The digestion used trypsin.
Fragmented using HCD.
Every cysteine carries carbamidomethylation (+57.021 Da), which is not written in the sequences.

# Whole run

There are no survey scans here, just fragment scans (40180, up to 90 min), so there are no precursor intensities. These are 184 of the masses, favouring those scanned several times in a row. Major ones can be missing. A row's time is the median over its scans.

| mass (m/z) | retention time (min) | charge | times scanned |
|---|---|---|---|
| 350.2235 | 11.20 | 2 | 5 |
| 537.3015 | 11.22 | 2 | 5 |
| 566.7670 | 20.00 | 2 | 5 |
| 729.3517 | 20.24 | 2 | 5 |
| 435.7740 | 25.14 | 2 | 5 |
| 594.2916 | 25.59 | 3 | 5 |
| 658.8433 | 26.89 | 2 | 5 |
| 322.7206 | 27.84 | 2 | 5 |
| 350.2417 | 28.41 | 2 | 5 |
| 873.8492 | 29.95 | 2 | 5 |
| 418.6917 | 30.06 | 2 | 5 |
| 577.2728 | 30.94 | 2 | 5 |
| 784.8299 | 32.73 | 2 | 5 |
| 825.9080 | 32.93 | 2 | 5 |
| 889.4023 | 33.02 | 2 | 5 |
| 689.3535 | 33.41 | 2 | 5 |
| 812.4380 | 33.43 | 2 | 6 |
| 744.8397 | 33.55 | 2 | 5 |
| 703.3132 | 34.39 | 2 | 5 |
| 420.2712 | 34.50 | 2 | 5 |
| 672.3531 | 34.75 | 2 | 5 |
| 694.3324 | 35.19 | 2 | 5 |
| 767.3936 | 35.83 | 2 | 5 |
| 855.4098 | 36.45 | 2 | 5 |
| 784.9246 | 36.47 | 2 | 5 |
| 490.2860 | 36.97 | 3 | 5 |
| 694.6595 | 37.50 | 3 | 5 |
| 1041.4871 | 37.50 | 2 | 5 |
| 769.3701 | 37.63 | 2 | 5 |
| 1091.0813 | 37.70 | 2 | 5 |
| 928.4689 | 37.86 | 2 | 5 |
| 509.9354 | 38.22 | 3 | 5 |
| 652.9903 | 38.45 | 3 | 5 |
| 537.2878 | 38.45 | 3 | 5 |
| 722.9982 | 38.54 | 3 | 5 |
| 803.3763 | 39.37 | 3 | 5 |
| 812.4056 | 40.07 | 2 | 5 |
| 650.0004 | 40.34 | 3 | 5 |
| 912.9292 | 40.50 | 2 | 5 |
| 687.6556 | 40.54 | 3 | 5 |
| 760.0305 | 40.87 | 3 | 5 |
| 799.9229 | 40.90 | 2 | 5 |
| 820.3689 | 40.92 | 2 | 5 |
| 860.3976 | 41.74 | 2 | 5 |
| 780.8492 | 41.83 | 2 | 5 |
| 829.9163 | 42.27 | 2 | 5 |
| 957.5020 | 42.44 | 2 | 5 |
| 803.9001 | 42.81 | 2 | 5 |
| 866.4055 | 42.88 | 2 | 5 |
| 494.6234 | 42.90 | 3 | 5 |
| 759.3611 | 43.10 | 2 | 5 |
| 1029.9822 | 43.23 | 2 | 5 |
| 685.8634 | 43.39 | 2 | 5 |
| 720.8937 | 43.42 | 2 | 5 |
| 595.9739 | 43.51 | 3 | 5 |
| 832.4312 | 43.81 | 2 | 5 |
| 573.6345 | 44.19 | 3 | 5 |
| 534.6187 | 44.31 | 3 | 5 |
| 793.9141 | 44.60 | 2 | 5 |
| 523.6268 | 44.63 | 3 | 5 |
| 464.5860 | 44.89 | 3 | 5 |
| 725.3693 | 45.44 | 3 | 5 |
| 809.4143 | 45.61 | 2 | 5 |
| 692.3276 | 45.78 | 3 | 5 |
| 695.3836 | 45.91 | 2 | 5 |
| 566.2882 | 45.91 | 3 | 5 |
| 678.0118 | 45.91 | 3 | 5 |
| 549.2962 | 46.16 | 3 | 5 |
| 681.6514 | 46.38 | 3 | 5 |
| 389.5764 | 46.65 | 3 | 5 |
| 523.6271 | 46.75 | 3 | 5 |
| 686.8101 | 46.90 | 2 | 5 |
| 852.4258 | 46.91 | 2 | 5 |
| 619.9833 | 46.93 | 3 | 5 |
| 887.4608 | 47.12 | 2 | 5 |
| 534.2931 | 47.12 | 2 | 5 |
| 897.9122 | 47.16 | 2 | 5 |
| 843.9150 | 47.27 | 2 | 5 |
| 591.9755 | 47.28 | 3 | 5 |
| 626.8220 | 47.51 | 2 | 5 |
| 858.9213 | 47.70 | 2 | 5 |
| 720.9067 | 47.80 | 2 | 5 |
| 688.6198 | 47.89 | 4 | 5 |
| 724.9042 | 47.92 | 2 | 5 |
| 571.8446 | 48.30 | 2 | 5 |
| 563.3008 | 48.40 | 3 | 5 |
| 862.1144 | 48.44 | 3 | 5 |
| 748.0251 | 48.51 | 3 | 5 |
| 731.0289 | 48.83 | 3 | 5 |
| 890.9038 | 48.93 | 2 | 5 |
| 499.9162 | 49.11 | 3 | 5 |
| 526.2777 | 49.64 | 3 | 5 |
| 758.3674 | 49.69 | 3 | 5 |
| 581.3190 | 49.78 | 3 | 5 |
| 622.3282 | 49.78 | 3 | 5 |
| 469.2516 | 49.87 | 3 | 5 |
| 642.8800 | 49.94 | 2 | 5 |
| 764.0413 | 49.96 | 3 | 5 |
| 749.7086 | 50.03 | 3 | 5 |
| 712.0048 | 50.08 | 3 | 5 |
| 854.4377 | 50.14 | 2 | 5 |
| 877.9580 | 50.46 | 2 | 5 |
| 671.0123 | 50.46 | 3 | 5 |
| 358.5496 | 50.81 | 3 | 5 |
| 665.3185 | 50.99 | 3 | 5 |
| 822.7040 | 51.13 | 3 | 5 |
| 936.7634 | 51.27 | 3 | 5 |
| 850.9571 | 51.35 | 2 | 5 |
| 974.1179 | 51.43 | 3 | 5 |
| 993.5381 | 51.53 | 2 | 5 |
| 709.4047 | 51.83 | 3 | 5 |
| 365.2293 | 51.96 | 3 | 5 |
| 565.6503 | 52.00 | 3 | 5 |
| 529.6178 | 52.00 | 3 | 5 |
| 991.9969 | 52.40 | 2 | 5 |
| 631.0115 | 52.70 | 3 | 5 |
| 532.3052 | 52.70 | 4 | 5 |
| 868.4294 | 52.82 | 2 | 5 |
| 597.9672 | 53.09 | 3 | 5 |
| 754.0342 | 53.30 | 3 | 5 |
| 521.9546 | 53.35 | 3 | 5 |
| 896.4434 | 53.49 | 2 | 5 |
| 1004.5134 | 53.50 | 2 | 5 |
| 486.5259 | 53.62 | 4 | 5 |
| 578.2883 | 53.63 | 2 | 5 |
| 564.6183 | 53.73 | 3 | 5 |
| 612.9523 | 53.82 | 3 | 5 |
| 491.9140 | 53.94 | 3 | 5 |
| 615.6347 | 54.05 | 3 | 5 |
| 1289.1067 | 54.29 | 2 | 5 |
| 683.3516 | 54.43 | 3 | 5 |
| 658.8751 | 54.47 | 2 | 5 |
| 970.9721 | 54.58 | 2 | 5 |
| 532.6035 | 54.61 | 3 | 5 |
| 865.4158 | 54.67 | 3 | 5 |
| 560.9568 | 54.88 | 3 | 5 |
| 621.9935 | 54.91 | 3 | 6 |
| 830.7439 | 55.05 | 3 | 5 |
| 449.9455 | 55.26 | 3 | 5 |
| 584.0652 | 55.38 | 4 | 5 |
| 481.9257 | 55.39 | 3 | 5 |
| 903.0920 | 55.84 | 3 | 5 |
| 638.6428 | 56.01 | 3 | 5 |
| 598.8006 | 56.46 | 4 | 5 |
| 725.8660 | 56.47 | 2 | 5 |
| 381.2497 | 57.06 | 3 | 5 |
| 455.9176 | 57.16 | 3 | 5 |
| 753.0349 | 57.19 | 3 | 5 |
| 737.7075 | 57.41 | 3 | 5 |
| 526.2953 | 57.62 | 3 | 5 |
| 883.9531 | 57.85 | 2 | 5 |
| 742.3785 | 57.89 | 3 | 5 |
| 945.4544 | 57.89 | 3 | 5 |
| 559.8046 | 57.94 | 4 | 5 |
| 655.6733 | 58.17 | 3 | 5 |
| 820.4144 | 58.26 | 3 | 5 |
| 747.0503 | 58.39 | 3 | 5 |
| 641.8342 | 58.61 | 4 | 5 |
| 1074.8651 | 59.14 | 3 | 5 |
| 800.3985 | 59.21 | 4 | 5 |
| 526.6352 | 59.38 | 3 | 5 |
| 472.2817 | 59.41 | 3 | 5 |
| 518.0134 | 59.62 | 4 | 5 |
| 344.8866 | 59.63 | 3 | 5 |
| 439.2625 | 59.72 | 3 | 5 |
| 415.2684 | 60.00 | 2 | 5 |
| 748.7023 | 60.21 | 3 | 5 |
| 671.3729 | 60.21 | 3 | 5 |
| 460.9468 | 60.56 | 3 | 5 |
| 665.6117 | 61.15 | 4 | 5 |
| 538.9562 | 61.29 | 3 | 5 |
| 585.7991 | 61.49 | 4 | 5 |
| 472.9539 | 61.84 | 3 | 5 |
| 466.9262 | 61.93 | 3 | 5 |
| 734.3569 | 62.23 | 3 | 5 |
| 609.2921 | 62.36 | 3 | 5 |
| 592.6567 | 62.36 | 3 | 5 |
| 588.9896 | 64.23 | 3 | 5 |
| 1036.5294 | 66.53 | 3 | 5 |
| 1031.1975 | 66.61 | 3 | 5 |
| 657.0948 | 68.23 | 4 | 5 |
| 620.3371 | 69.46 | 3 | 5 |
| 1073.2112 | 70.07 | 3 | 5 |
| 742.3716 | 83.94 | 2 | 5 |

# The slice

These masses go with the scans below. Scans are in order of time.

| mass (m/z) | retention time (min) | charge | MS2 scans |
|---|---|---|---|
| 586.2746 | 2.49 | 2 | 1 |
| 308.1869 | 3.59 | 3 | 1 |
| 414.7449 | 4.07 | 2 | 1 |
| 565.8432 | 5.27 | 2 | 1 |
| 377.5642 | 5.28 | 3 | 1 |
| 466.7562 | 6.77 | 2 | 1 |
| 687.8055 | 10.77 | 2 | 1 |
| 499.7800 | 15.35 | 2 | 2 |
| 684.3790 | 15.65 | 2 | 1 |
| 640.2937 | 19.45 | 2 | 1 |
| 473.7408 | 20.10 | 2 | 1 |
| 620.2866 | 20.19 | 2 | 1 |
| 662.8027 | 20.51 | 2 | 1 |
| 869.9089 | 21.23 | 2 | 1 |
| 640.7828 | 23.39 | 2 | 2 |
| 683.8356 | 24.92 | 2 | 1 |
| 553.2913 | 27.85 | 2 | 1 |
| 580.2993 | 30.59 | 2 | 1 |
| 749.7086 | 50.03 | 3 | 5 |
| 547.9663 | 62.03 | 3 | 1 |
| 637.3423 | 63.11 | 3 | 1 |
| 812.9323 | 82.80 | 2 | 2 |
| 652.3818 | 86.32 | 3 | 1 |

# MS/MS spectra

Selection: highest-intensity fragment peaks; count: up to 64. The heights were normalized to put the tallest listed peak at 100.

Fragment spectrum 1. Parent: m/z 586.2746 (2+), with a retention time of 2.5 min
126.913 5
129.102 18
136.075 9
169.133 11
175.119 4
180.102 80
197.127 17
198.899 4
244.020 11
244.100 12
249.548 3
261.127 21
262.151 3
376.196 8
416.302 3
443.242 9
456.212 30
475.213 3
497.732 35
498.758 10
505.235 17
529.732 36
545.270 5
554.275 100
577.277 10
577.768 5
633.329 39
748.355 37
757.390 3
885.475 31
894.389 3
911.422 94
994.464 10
Ranking: {"LM[Oxidation]YDKENSR": "99%"}
Peaks accounted for: 175.12 is y(1), 262.15 is y(2), 376.20 is y(3), 505.24 is y(4), 633.33 is y(5), 748.36 is y(6), 911.42 is y(7), 456.21 is y(7)++, 529.73 is y(8)++, 261.13 is b(2), 894.39 is y(7)-NH3, 994.46 is y(8)-CH4SO, 497.73 is y(8)-CH4SO++, 197.13 is b(2)-CH4SO, 554.28 is parent-CH4SO++, 577.28 is parent-H2O++, 577.77 is parent-NH3++, 136.08 is Y immonium

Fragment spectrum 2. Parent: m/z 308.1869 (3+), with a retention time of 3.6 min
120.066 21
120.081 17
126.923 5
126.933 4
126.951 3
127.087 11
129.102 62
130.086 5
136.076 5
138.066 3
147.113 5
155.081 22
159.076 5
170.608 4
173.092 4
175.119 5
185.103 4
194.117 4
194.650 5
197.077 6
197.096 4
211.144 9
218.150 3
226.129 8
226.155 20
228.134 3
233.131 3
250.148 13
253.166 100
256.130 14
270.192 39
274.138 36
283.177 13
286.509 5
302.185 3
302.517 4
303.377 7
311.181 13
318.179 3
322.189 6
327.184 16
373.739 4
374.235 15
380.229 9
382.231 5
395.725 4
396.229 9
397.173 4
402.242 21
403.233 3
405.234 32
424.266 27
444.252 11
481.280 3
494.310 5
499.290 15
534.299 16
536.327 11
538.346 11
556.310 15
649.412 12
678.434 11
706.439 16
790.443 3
Ranking: {"LRPGPKPGT": "99%"}
Peaks accounted for: 120.07 is y(1), 274.14 is y(3), 402.24 is y(4), 499.29 is y(5), 250.15 is y(5)++, 556.31 is y(6), 327.18 is y(7)++, 405.23 is y(8)++, 270.19 is b(2), 424.27 is b(4), 649.41 is b(6), 373.74 is b(7)++, 159.08 is y(2)-H2O, 256.13 is y(3)-H2O, 481.28 is y(5)-H2O, 318.18 is y(7)-H2O++, 396.23 is y(8)-H2O++, 253.17 is b(2)-NH3, 127.09 is b(2)-NH3++, 175.12 is b(3)-H2O++, 302.19 is parent-H2O+++, 302.52 is parent-NH3+++, 155.08 is internal PG, 226.16 is internal PK, 283.18 is internal GPK, 311.18 is internal RPG, 380.23 is internal PGPK

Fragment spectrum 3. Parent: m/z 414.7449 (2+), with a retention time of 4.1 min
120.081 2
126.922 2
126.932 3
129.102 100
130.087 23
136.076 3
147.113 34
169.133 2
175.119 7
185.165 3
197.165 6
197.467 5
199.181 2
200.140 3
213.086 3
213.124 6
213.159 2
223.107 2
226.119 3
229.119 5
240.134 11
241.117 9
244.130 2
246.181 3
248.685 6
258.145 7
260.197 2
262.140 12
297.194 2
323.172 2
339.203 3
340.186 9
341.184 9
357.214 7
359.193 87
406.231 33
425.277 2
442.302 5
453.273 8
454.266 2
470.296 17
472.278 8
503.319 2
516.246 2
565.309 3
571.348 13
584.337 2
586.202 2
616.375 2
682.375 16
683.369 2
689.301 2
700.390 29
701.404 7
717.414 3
Ranking: {"KEVIPDK": "99%"}
Peaks accounted for: 147.11 is y(1), 262.14 is y(2), 359.19 is y(3), 472.28 is y(4), 571.35 is y(5), 700.39 is y(6), 258.15 is b(2), 357.21 is b(3), 470.30 is b(4), 682.38 is b(6), 129.10 is y(1)-H2O, 130.09 is y(1)-NH3, 244.13 is y(2)-H2O, 341.18 is y(3)-H2O, 454.27 is y(4)-H2O, 240.13 is b(2)-H2O, 241.12 is b(2)-NH3, 339.20 is b(3)-H2O, 340.19 is b(3)-NH3, 453.27 is b(4)-NH3, 442.30 is a(4), 406.23 is parent-NH3++, 185.17 is internal VI-CO, 213.09 is internal PD, 213.16 is internal VI, 229.12 is internal EV

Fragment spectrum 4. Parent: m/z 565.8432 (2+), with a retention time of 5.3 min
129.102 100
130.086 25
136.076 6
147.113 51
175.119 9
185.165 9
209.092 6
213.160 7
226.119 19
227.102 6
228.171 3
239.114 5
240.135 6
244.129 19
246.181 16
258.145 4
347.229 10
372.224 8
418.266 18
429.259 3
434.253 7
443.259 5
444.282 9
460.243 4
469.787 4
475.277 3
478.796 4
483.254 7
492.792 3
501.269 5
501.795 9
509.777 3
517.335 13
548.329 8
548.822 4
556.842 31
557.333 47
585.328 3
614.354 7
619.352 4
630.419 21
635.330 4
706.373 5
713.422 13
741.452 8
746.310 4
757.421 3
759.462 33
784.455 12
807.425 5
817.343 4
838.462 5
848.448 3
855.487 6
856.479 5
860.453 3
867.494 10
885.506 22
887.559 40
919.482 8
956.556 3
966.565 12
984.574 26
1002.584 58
Ranking: {"KDKELVATVK": "99%"}
Peaks accounted for: 147.11 is y(1), 246.18 is y(2), 347.23 is y(3), 418.27 is y(4), 517.34 is y(5), 630.42 is y(6), 759.46 is y(7), 887.56 is y(8), 444.28 is y(8)++, 1002.58 is y(9), 501.80 is y(9)++, 244.13 is b(2), 372.22 is b(3), 501.27 is b(4), 614.35 is b(5), 713.42 is b(6), 784.46 is b(7), 885.51 is b(8), 443.26 is b(8)++, 984.57 is b(9), 492.79 is b(9)++, 129.10 is y(1)-H2O, 130.09 is y(1)-NH3, 228.17 is y(2)-H2O, 741.45 is y(7)-H2O, 226.12 is b(2)-H2O, 227.10 is b(2)-NH3, 483.25 is b(4)-H2O, 867.49 is b(8)-H2O, 434.25 is b(8)-H2O++, 966.57 is b(9)-H2O, 556.84 is parent-H2O++, 557.33 is parent-NH3++, 185.17 is internal LV-CO, 213.16 is internal LV, 240.14 is internal KE-H2O, 258.15 is internal KE

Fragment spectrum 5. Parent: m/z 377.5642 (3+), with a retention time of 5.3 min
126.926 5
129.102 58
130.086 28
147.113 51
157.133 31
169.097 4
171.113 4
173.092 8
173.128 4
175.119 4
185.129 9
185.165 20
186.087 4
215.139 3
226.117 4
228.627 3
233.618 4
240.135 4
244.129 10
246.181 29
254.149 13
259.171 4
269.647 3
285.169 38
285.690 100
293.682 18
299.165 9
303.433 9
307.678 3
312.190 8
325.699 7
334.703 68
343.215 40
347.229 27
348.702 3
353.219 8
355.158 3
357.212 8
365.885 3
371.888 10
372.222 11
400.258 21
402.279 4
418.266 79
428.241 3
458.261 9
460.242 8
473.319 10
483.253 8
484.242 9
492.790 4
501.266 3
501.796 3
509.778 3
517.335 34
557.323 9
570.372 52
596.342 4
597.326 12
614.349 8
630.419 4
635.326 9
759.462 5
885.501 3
The same neutral mass as scan 4, at another charge and at about the same time. Recurring here: scan 4's y(1), y(2), y(3), y(4), y(5), y(6), y(7) and y(9)++.
Ranking: {"KDKELVATVK": "99%"}
Peaks accounted for: 147.11 is y(1), 246.18 is y(2), 347.23 is y(3), 418.27 is y(4), 517.34 is y(5), 259.17 is y(5)++, 630.42 is y(6), 759.46 is y(7), 501.80 is y(9)++, 244.13 is b(2), 372.22 is b(3), 501.27 is b(4), 614.35 is b(5), 307.68 is b(5)++, 357.21 is b(6)++, 885.50 is b(8), 492.79 is b(9)++, 129.10 is y(1)-H2O, 130.09 is y(1)-NH3, 400.26 is y(4)-H2O, 226.12 is b(2)-H2O, 483.25 is b(4)-H2O, 484.24 is b(4)-NH3, 596.34 is b(5)-H2O, 597.33 is b(5)-NH3, 299.17 is b(5)-NH3++, 348.70 is b(6)-NH3++, 371.89 is parent-NH3+++, 171.11 is internal VA, 173.09 is internal AT

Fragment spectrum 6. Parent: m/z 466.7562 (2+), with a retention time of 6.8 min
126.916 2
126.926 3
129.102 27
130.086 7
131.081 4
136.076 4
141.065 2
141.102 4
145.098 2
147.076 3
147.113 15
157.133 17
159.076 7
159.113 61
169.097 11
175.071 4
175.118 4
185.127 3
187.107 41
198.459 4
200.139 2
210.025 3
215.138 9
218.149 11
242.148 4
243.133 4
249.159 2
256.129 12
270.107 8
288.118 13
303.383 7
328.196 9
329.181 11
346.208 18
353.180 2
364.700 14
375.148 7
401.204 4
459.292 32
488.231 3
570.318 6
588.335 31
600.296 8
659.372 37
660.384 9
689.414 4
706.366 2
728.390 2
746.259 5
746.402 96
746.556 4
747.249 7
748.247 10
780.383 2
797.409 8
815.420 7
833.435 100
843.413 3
Ranking: {"VSSAEIQAK": "99%"}
Peaks accounted for: 147.11 is y(1), 218.15 is y(2), 346.21 is y(3), 459.29 is y(4), 588.34 is y(5), 659.37 is y(6), 746.40 is y(7), 833.44 is y(8), 187.11 is b(2), 129.10 is y(1)-H2O, 130.09 is y(1)-NH3, 200.14 is y(2)-H2O, 328.20 is y(3)-H2O, 329.18 is y(3)-NH3, 570.32 is y(5)-H2O, 728.39 is y(7)-H2O, 364.70 is y(7)-H2O++, 815.42 is y(8)-H2O, 169.10 is b(2)-H2O, 256.13 is b(3)-H2O, 159.11 is a(2), 131.08 is internal SA-CO, 141.07 is internal SA-H2O, 147.08 is internal SS-CO, 159.08 is internal SA, 175.07 is internal SS, 215.14 is internal EI-CO, 242.15 is internal IQ, 243.13 is internal EI, 270.11 is internal SAE-H2O, 288.12 is internal SAE, 375.15 is internal SSAE, 401.20 is internal SAEI

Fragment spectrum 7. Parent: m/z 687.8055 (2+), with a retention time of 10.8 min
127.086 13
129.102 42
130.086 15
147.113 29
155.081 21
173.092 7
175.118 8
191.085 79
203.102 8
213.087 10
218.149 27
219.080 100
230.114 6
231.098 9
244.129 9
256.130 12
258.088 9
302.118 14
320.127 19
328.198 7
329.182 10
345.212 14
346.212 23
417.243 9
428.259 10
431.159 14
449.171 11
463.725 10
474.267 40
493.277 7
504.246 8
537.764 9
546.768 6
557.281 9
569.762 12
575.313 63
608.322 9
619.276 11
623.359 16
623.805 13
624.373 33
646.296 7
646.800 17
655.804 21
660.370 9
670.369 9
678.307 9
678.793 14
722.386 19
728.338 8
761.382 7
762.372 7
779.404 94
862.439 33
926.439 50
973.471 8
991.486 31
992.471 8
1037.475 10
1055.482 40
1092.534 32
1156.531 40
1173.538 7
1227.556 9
Ranking: {"M[Oxidation]ATEM[Oxidation]GFTGAQAK": "99%"}
Peaks accounted for: 147.11 is y(1), 218.15 is y(2), 346.21 is y(3), 417.24 is y(4), 474.27 is y(5), 575.31 is y(6), 722.39 is y(7), 779.40 is y(8), 926.44 is y(9), 463.73 is y(9)++, 1055.48 is y(10), 1156.53 is y(11), 1227.56 is y(12), 219.08 is b(2), 320.13 is b(3), 449.17 is b(4), 129.10 is y(1)-H2O, 130.09 is y(1)-NH3, 328.20 is y(3)-H2O, 329.18 is y(3)-NH3, 762.37 is y(8)-NH3, 862.44 is y(9)-CH4SO, 991.49 is y(10)-CH4SO, 1037.48 is y(10)-H2O, 1092.53 is y(11)-CH4SO, 569.76 is y(11)-H2O++, 155.08 is b(2)-CH4SO, 256.13 is b(3)-CH4SO, 302.12 is b(3)-H2O, 431.16 is b(4)-H2O, 191.09 is a(2), 655.80 is parent-CH4SO++, 678.79 is parent-H2O++, 173.09 is internal AT, 203.10 is internal TE-CO, 213.09 is internal TE-H2O, 230.11 is internal TGA, 231.10 is internal TE

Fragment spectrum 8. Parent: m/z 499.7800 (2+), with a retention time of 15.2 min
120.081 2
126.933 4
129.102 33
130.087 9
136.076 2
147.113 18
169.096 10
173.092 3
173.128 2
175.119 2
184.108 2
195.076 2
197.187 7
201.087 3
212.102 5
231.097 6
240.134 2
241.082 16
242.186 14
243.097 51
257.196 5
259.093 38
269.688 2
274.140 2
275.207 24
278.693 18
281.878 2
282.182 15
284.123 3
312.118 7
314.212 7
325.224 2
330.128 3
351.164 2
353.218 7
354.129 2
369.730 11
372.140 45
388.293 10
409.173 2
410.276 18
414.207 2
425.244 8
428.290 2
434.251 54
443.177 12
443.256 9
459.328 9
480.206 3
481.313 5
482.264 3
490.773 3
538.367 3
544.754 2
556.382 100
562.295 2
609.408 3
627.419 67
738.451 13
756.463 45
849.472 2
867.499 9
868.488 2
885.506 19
Ranking: {"[Acetyl]-AEEAPALKK": "99%"}
Peaks accounted for: 147.11 is y(1), 275.21 is y(2), 388.29 is y(3), 459.33 is y(4), 556.38 is y(5), 278.69 is y(5)++, 627.42 is y(6), 314.21 is y(6)++, 756.46 is y(7), 885.51 is y(8), 443.26 is y(8)++, 243.10 is b(2), 372.14 is b(3), 443.18 is b(4), 129.10 is y(1)-H2O, 130.09 is y(1)-NH3, 257.20 is y(2)-H2O, 738.45 is y(7)-H2O, 369.73 is y(7)-H2O++, 867.50 is y(8)-H2O, 434.25 is y(8)-H2O++, 354.13 is b(3)-H2O, 490.77 is parent-H2O++, 169.10 is internal AP, 173.09 is internal EA-CO, 201.09 is internal EA, 231.10 is internal EE-CO, 240.13 is internal APA, 241.08 is internal EE-H2O, 242.19 is internal LK, 259.09 is internal EE, 282.18 is internal PAL, 312.12 is internal EEA-H2O, 330.13 is internal EEA, 353.22 is internal APAL, 410.28 is internal PALK

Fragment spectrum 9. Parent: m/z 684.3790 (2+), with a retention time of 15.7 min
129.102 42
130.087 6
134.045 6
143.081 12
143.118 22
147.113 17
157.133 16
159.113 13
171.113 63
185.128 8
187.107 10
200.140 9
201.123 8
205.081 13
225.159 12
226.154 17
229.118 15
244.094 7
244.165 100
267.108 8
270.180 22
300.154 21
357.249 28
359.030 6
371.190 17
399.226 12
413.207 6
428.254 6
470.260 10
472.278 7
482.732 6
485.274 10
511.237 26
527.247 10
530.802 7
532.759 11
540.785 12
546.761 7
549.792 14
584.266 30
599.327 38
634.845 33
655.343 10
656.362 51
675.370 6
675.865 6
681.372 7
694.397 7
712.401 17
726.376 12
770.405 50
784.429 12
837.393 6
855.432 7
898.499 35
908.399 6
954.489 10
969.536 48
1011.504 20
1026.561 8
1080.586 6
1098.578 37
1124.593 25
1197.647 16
Ranking: {"VAVEAKNPSDLPK": "99%"}
Peaks accounted for: 147.11 is y(1), 244.17 is y(2), 357.25 is y(3), 472.28 is y(4), 656.36 is y(6), 770.41 is y(7), 898.50 is y(8), 969.54 is y(9), 485.27 is y(9)++, 1098.58 is y(10), 549.79 is y(10)++, 1197.65 is y(11), 599.33 is y(11)++, 634.85 is y(12)++, 171.11 is b(2), 270.18 is b(3), 399.23 is b(4), 470.26 is b(5), 712.40 is b(7), 1011.50 is b(10), 1124.59 is b(11), 129.10 is y(1)-H2O, 130.09 is y(1)-NH3, 226.15 is y(2)-H2O, 540.79 is y(10)-H2O++, 143.12 is a(2), 675.37 is parent-H2O++, 675.87 is parent-NH3++, 200.14 is internal AK, 201.12 is internal VE-CO, 229.12 is internal VE, 300.15 is internal AVE, 371.19 is internal AVEA

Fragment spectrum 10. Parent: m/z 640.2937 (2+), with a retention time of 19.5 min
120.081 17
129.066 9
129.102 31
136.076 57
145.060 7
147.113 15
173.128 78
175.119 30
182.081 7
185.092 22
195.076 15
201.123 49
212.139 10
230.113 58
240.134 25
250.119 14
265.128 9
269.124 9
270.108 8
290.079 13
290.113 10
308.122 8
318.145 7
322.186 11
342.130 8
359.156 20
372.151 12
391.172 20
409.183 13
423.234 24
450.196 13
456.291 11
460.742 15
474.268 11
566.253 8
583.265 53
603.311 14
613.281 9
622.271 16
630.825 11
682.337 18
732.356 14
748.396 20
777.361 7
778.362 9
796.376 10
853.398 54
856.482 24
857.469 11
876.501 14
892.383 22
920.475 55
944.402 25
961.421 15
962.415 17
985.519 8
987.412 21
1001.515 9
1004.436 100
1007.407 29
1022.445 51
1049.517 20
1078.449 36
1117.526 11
Ranking: {"SLADCEEAVER picked at isotope +1": "90%"}
Peaks accounted for: 175.12 is y(1), 474.27 is y(4), 603.31 is y(5), 732.36 is y(6), 892.38 is y(7), 1007.41 is y(8), 1078.45 is y(9), 201.12 is b(2), 173.13 is a(2)

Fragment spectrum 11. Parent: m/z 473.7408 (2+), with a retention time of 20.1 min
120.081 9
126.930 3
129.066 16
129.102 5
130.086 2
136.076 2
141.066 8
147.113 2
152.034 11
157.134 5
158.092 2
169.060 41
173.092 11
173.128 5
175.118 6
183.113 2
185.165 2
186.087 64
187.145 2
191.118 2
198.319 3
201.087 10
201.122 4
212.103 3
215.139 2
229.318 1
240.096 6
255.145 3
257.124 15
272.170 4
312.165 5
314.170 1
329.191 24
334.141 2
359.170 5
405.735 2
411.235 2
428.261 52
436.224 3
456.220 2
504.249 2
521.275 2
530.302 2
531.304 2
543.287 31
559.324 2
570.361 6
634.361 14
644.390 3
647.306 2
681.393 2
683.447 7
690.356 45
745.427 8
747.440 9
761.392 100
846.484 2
Ranking: {"GQAFDVGPR": "99%"}
Peaks accounted for: 175.12 is y(1), 272.17 is y(2), 329.19 is y(3), 428.26 is y(4), 543.29 is y(5), 690.36 is y(6), 761.39 is y(7), 186.09 is b(2), 257.12 is b(3), 255.15 is y(2)-NH3, 312.17 is y(3)-NH3, 411.24 is y(4)-NH3, 436.22 is y(8)-H2O++, 169.06 is b(2)-NH3, 240.10 is b(3)-NH3, 158.09 is a(2), 334.14 is internal AFD, 120.08 is F immonium

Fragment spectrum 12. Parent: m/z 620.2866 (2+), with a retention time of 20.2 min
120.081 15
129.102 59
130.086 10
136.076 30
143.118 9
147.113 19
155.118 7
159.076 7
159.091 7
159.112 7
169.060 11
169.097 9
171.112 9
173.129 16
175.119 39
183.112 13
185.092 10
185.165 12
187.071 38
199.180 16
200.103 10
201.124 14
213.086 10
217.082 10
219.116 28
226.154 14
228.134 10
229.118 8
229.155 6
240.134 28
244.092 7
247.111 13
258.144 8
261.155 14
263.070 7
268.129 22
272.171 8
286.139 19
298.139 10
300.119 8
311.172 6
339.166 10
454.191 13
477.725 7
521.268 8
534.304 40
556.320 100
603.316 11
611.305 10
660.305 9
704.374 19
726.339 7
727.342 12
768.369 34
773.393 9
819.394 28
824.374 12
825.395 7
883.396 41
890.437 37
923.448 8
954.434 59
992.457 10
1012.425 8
Ranking: {"EGVADM[Oxidation]SPYVR": "99%"}
Peaks accounted for: 175.12 is y(1), 534.30 is y(4), 311.17 is y(5)++, 768.37 is y(6), 883.40 is y(7), 954.43 is y(8), 477.73 is y(8)++, 187.07 is b(2), 286.14 is b(3), 704.37 is y(6)-CH4SO, 819.39 is y(7)-CH4SO, 890.44 is y(8)-CH4SO, 169.06 is b(2)-H2O, 268.13 is b(3)-H2O, 339.17 is b(4)-H2O, 454.19 is b(5)-H2O, 159.08 is a(2), 258.14 is a(3), 228.13 is internal GVA, 136.08 is Y immonium

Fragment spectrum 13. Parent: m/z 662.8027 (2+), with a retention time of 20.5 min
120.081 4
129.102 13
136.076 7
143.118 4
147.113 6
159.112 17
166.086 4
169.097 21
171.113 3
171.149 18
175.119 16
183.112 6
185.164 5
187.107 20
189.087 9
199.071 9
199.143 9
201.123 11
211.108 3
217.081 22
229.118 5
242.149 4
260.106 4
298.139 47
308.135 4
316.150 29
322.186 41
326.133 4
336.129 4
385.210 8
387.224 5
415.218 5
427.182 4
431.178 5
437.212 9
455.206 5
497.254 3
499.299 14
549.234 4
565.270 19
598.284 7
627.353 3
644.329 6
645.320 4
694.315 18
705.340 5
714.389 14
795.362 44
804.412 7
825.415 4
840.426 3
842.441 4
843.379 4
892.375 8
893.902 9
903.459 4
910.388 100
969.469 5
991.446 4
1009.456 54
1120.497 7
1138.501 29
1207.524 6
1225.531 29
Ranking: {"VSEVDTEQDFR": "99%"}
Peaks accounted for: 175.12 is y(1), 322.19 is y(2), 437.21 is y(3), 565.27 is y(4), 694.32 is y(5), 795.36 is y(6), 910.39 is y(7), 1009.46 is y(8), 1138.50 is y(9), 1225.53 is y(10), 187.11 is b(2), 316.15 is b(3), 415.22 is b(4), 892.38 is y(7)-H2O, 991.45 is y(8)-H2O, 1120.50 is y(9)-H2O, 1207.52 is y(10)-H2O, 169.10 is b(2)-H2O, 298.14 is b(3)-H2O, 159.11 is a(2), 387.22 is a(4), 189.09 is internal SE-CO, 199.07 is internal SE-H2O, 201.12 is internal EV-CO, 211.11 is internal EV-H2O, 217.08 is internal SE, 229.12 is internal EV, 431.18 is internal SEVD, 120.08 is F immonium
Further peaks fit a co-eluting peptide: AVALETLEGHQR (2+), giving 171.11 is b(2), 242.15 is b(3), 497.25 is y(4), 840.43 is y(7), 969.47 is y(8)

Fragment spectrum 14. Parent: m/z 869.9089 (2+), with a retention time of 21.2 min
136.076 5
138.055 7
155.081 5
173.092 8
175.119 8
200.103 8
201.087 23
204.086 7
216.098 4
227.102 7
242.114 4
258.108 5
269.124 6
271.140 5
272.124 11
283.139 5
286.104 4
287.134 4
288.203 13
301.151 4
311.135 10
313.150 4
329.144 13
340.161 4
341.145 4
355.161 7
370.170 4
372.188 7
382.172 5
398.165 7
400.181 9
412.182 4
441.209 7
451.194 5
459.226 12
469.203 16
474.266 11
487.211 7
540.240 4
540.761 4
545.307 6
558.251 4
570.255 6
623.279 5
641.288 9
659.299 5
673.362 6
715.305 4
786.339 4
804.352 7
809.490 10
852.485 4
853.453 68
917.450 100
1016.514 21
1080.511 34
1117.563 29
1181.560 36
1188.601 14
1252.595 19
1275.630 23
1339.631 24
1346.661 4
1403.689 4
Ranking: {"AEAGASATYPM[Oxidation]QAGEIR": "99%"}
Peaks accounted for: 175.12 is y(1), 288.20 is y(2), 474.27 is y(4), 545.31 is y(5), 673.36 is y(6), 917.45 is y(8), 459.23 is y(8)++, 1080.51 is y(9), 540.76 is y(9)++, 1181.56 is y(10), 1252.60 is y(11), 1339.63 is y(12), 201.09 is b(2), 272.12 is b(3), 329.14 is b(4), 400.18 is b(5), 487.21 is b(6), 558.25 is b(7), 659.30 is b(8), 853.45 is y(8)-CH4SO, 1016.51 is y(9)-CH4SO, 1117.56 is y(10)-CH4SO, 1188.60 is y(11)-CH4SO, 1275.63 is y(12)-CH4SO, 1346.66 is y(13)-CH4SO, 1403.69 is y(14)-CH4SO, 311.14 is b(4)-H2O, 382.17 is b(5)-H2O, 469.20 is b(6)-H2O, 540.24 is b(7)-H2O, 641.29 is b(8)-H2O, 804.35 is b(9)-H2O, 173.09 is a(2), 301.15 is a(4), 372.19 is a(5), 200.10 is internal QA, 216.10 is internal GAS, 258.11 is internal EAG, 287.13 is internal AGAS, 136.08 is Y immonium

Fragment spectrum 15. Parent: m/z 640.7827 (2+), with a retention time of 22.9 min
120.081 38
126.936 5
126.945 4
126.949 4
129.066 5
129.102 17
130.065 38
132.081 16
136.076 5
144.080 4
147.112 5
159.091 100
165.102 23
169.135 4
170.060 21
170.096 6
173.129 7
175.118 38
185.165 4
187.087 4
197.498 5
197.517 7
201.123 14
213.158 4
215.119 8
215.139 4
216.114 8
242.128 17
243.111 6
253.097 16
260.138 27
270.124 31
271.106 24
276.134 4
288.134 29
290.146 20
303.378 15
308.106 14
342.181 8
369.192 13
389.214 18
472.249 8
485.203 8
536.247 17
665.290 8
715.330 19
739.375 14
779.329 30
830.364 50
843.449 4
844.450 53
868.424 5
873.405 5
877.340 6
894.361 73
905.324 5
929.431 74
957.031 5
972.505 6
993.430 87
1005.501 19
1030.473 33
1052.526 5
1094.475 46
Ranking: {"WTVDNEM[Oxidation]VDR": "99%"}
Peaks accounted for: 175.12 is y(1), 290.15 is y(2), 389.21 is y(3), 536.25 is y(4), 665.29 is y(5), 779.33 is y(6), 894.36 is y(7), 993.43 is y(8), 1094.48 is y(9), 288.13 is b(2), 472.25 is y(4)-CH4SO, 715.33 is y(6)-CH4SO, 830.36 is y(7)-CH4SO, 877.34 is y(7)-NH3, 929.43 is y(8)-CH4SO, 1030.47 is y(9)-CH4SO, 270.12 is b(2)-H2O, 369.19 is b(3)-H2O, 260.14 is a(2), 173.13 is internal TV-CO, 201.12 is internal TV, 159.09 is W immonium

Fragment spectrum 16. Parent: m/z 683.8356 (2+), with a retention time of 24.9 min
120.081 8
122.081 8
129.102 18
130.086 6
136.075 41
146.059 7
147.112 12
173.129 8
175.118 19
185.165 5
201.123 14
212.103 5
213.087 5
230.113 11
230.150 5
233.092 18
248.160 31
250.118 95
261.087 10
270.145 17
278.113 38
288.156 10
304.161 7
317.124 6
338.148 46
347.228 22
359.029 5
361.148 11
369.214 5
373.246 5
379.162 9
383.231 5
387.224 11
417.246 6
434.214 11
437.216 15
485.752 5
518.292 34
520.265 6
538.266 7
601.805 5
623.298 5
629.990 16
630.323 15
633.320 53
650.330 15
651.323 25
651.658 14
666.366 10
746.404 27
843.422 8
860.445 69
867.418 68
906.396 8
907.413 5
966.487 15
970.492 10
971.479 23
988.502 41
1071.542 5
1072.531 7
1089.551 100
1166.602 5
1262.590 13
Ranking: {"NYTQNIDTLER": "99%"}
Peaks accounted for: 175.12 is y(1), 304.16 is y(2), 417.25 is y(3), 518.29 is y(4), 633.32 is y(5), 746.40 is y(6), 860.45 is y(7), 988.50 is y(8), 1089.55 is y(9), 278.11 is b(2), 379.16 is b(3), 843.42 is y(7)-NH3, 970.49 is y(8)-H2O, 971.48 is y(8)-NH3, 485.75 is y(8)-H2O++, 1071.54 is y(9)-H2O, 1072.53 is y(9)-NH3, 261.09 is b(2)-NH3, 361.15 is b(3)-H2O, 250.12 is a(2), 212.10 is internal TQ-H2O, 230.11 is internal TQ, 136.08 is Y immonium

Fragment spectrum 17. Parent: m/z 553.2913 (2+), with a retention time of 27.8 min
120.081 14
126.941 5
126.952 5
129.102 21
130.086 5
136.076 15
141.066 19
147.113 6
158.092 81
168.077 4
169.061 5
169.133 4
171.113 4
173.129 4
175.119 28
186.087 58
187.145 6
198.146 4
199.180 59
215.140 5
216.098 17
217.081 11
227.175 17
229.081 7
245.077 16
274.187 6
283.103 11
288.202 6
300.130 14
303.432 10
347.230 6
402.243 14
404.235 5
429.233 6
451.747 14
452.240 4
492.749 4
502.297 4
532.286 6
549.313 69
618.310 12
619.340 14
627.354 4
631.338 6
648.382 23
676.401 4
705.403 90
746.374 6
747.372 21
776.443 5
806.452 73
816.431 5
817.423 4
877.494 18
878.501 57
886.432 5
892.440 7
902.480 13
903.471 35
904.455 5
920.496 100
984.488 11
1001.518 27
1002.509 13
Ranking: {"NANTGVFNLR": "99%"}
Peaks accounted for: 175.12 is y(1), 288.20 is y(2), 402.24 is y(3), 549.31 is y(4), 648.38 is y(5), 705.40 is y(6), 806.45 is y(7), 920.50 is y(8), 186.09 is b(2), 300.13 is b(3), 532.29 is y(4)-NH3, 902.48 is y(8)-H2O, 903.47 is y(8)-NH3, 451.75 is y(8)-H2O++, 452.24 is y(8)-NH3++, 168.08 is b(2)-H2O, 169.06 is b(2)-NH3, 283.10 is b(3)-NH3, 158.09 is a(2), 216.10 is internal NT, 120.08 is F immonium

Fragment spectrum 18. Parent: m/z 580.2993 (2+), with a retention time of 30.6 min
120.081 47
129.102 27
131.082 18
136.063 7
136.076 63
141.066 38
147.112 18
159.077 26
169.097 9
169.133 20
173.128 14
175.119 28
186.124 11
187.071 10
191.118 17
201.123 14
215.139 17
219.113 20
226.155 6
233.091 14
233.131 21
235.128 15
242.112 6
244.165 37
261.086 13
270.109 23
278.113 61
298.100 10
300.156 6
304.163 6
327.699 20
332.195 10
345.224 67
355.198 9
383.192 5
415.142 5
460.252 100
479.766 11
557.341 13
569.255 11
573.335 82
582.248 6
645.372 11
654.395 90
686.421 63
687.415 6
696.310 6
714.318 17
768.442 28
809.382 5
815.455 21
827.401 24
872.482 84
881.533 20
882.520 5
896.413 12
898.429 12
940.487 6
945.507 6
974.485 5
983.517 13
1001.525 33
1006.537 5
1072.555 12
Ranking: {"GTEGELLN[Deamidated]GIR": "99%"}
Peaks accounted for: 175.12 is y(1), 345.22 is y(3), 460.25 is y(4), 573.34 is y(5), 686.42 is y(6), 815.46 is y(7), 872.48 is y(8), 1001.53 is y(9), 159.08 is b(2), 983.52 is y(9)-H2O, 141.07 is b(2)-H2O, 270.11 is b(3)-H2O, 569.26 is b(6)-H2O, 131.08 is a(2), 187.07 is internal EG, 300.16 is internal GEL

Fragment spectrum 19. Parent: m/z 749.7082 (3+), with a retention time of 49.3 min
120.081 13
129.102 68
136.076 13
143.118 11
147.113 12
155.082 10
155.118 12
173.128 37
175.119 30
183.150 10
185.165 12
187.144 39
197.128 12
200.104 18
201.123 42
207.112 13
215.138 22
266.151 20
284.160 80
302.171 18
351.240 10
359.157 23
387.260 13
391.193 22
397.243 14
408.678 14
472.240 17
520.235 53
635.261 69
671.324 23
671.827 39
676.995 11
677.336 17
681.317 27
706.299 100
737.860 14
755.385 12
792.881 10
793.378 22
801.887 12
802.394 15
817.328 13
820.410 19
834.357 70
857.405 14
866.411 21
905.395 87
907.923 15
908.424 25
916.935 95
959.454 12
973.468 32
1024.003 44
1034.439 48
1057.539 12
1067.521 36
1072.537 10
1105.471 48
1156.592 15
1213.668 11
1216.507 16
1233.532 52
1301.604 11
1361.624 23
Ranking: {"LSTITEQLKQAEAQADESER": "99%"}
Peaks accounted for: 175.12 is y(1), 391.19 is y(3), 520.24 is y(4), 635.26 is y(5), 706.30 is y(6), 834.36 is y(7), 905.40 is y(8), 1034.44 is y(9), 1105.47 is y(10), 1233.53 is y(11), 1361.62 is y(12), 681.32 is y(12)++, 737.86 is y(13)++, 801.89 is y(14)++, 866.41 is y(15)++, 916.94 is y(16)++, 973.47 is y(17)++, 1024.00 is y(18)++, 1067.52 is y(19)++, 201.12 is b(2), 302.17 is b(3), 1213.67 is b(11), 817.33 is y(7)-NH3, 408.68 is y(7)-H2O++, 1216.51 is y(11)-NH3, 792.88 is y(14)-H2O++, 793.38 is y(14)-NH3++, 857.41 is y(15)-H2O++, 907.92 is y(16)-H2O++, 908.42 is y(16)-NH3++, 284.16 is b(3)-H2O, 397.24 is b(4)-H2O, 755.39 is b(7)-H2O, 173.13 is a(2), 187.14 is internal TI-CO, 197.13 is internal TI-H2O, 200.10 is internal QA, 215.14 is internal TI, 359.16 is internal TEQ, 472.24 is internal ITEQ, 802.39 is y(14)++ M+1

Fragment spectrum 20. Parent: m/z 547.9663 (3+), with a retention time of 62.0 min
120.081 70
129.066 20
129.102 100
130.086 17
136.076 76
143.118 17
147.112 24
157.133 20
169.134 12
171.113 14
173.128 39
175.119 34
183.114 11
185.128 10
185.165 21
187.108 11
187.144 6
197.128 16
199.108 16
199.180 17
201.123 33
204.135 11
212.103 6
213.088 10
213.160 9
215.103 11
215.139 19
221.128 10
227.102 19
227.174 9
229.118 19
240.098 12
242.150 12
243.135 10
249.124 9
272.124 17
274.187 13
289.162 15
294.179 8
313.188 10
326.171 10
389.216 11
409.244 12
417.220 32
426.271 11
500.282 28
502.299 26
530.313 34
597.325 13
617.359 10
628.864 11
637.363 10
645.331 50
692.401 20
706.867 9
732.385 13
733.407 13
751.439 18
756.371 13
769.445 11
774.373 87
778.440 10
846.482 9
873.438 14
Ranking: {"QIAILETVEDIQNR": "99%"}
Peaks accounted for: 175.12 is y(1), 289.16 is y(2), 417.22 is y(3), 645.33 is y(5), 774.37 is y(6), 873.44 is y(7), 242.15 is b(2), 313.19 is b(3), 426.27 is b(4), 769.45 is b(7), 409.24 is b(4)-NH3, 751.44 is b(7)-H2O

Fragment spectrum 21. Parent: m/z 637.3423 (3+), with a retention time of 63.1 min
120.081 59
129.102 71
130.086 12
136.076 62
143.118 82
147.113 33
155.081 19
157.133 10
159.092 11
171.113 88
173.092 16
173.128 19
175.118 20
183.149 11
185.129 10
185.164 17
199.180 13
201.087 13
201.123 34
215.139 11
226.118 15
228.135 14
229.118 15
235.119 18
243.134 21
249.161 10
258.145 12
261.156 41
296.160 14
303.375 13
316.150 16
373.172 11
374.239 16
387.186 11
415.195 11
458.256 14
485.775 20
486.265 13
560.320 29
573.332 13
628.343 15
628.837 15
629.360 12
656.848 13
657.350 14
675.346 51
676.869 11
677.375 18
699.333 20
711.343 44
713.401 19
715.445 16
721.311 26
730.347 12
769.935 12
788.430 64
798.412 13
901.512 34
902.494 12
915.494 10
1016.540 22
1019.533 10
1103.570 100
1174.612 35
Ranking: {"KGVLFAVPGAFTPTCSEK picked at isotope +1": "40%", "NLSFSRAFAKEVWQVK": "20%"}
More than one peptide fits the precursor and some of the fragments.
Peaks accounted for, taking the likeliest candidate: 147.11 is y(1), 721.31 is y(6), 715.45 is b(7), 129.10 is y(1)-H2O, 130.09 is y(1)-NH3, 258.15 is y(2)-H2O, 173.09 is y(3)-H2O++, 120.08 is F immonium

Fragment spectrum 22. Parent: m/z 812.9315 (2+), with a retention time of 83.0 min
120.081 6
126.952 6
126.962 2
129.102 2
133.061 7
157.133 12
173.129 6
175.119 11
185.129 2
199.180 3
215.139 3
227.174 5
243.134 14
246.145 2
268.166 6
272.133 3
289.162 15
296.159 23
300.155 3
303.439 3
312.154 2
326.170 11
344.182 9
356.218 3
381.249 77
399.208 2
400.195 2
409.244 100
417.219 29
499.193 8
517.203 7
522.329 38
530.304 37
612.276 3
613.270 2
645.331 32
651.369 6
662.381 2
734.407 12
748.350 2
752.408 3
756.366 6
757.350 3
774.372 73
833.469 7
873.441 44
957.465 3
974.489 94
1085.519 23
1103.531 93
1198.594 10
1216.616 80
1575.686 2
Compared with scan 20, the neutral mass is about 17.03 Da lighter. Shared peaks include scan 20's y(1), y(2), y(3), y(5), y(6) and y(7). Shifted by that mass: that scan's b(3) to 296.16, b(4) to 409.24.
Ranking: {"[Gln->pyro-Glu]-QIAILETVEDIQNR": "99%"}
Peaks accounted for: 175.12 is y(1), 289.16 is y(2), 417.22 is y(3), 530.30 is y(4), 645.33 is y(5), 774.37 is y(6), 873.44 is y(7), 974.49 is y(8), 1103.53 is y(9), 1216.62 is y(10), 296.16 is b(3), 409.24 is b(4), 522.33 is b(5), 651.37 is b(6), 272.13 is y(2)-NH3, 399.21 is y(3)-H2O, 400.20 is y(3)-NH3, 756.37 is y(6)-H2O, 757.35 is y(6)-NH3, 957.47 is y(8)-NH3, 1085.52 is y(9)-H2O, 1198.59 is y(10)-H2O, 734.41 is b(7)-H2O, 833.47 is b(8)-H2O, 268.17 is a(3), 381.25 is a(4), 157.13 is internal IA-CO, 185.13 is internal IA, 199.18 is internal IL-CO, 215.14 is internal LE-CO, 227.17 is internal IL, 243.13 is internal LE, 326.17 is internal LET-H2O, 344.18 is internal LET, 356.22 is internal ILE

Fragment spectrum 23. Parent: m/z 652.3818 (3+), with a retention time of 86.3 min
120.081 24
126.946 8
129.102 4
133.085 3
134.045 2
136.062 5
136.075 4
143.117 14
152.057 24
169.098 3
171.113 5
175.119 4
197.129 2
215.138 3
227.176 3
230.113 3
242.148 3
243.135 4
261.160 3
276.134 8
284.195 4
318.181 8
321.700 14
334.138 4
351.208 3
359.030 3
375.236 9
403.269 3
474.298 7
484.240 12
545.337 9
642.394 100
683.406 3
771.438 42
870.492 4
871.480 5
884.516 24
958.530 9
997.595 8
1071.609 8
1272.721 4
Ranking: {"GLITQGLFQLLEPAVSIR": "99%"}
Peaks accounted for: 175.12 is y(1), 375.24 is y(3), 474.30 is y(4), 545.34 is y(5), 642.39 is y(6), 321.70 is y(6)++, 771.44 is y(7), 884.52 is y(8), 997.60 is y(9), 1272.72 is y(11), 171.11 is b(2), 284.20 is b(3), 683.41 is b(7), 958.53 is b(9), 1071.61 is b(10), 143.12 is a(2), 169.10 is internal PA, 197.13 is internal IT-H2O, 215.14 is internal IT, 227.18 is internal LI, 230.11 is internal TQ, 242.15 is internal QL, 243.14 is internal LE, 261.16 is internal LF, 276.13 is internal FQ, 318.18 is internal GLF, 120.08 is F immonium

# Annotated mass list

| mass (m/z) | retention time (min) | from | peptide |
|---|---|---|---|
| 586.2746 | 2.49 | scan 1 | LM[Oxidation]YDKENSR |
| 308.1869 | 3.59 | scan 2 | LRPGPKPGT |
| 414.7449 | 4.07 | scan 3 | KEVIPDK |
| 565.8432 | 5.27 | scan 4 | KDKELVATVK |
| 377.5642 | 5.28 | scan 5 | KDKELVATVK |
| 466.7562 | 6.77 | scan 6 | VSSAEIQAK |
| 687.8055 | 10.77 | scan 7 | M[Oxidation]ATEM[Oxidation]GFTGAQAK |
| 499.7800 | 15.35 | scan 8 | [Acetyl]-AEEAPALKK |
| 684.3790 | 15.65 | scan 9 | VAVEAKNPSDLPK |
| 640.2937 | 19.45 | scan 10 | SLADCEEAVER picked at isotope +1 |
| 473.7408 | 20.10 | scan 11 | GQAFDVGPR |
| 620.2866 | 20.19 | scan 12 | EGVADM[Oxidation]SPYVR |
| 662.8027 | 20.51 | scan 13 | VSEVDTEQDFR |
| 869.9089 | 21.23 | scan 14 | AEAGASATYPM[Oxidation]QAGEIR |
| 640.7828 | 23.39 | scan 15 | WTVDNEM[Oxidation]VDR |
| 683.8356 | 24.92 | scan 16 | NYTQNIDTLER |
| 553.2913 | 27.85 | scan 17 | NANTGVFNLR |
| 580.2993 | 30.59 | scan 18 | GTEGELLN[Deamidated]GIR |
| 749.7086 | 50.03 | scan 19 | LSTITEQLKQAEAQADESER |
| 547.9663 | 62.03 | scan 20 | QIAILETVEDIQNR |
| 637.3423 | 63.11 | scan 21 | KGVLFAVPGAFTPTCSEK picked at isotope +1 (only a guess) |
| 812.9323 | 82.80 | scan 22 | [Gln->pyro-Glu]-QIAILETVEDIQNR |
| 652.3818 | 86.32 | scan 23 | GLITQGLFQLLEPAVSIR |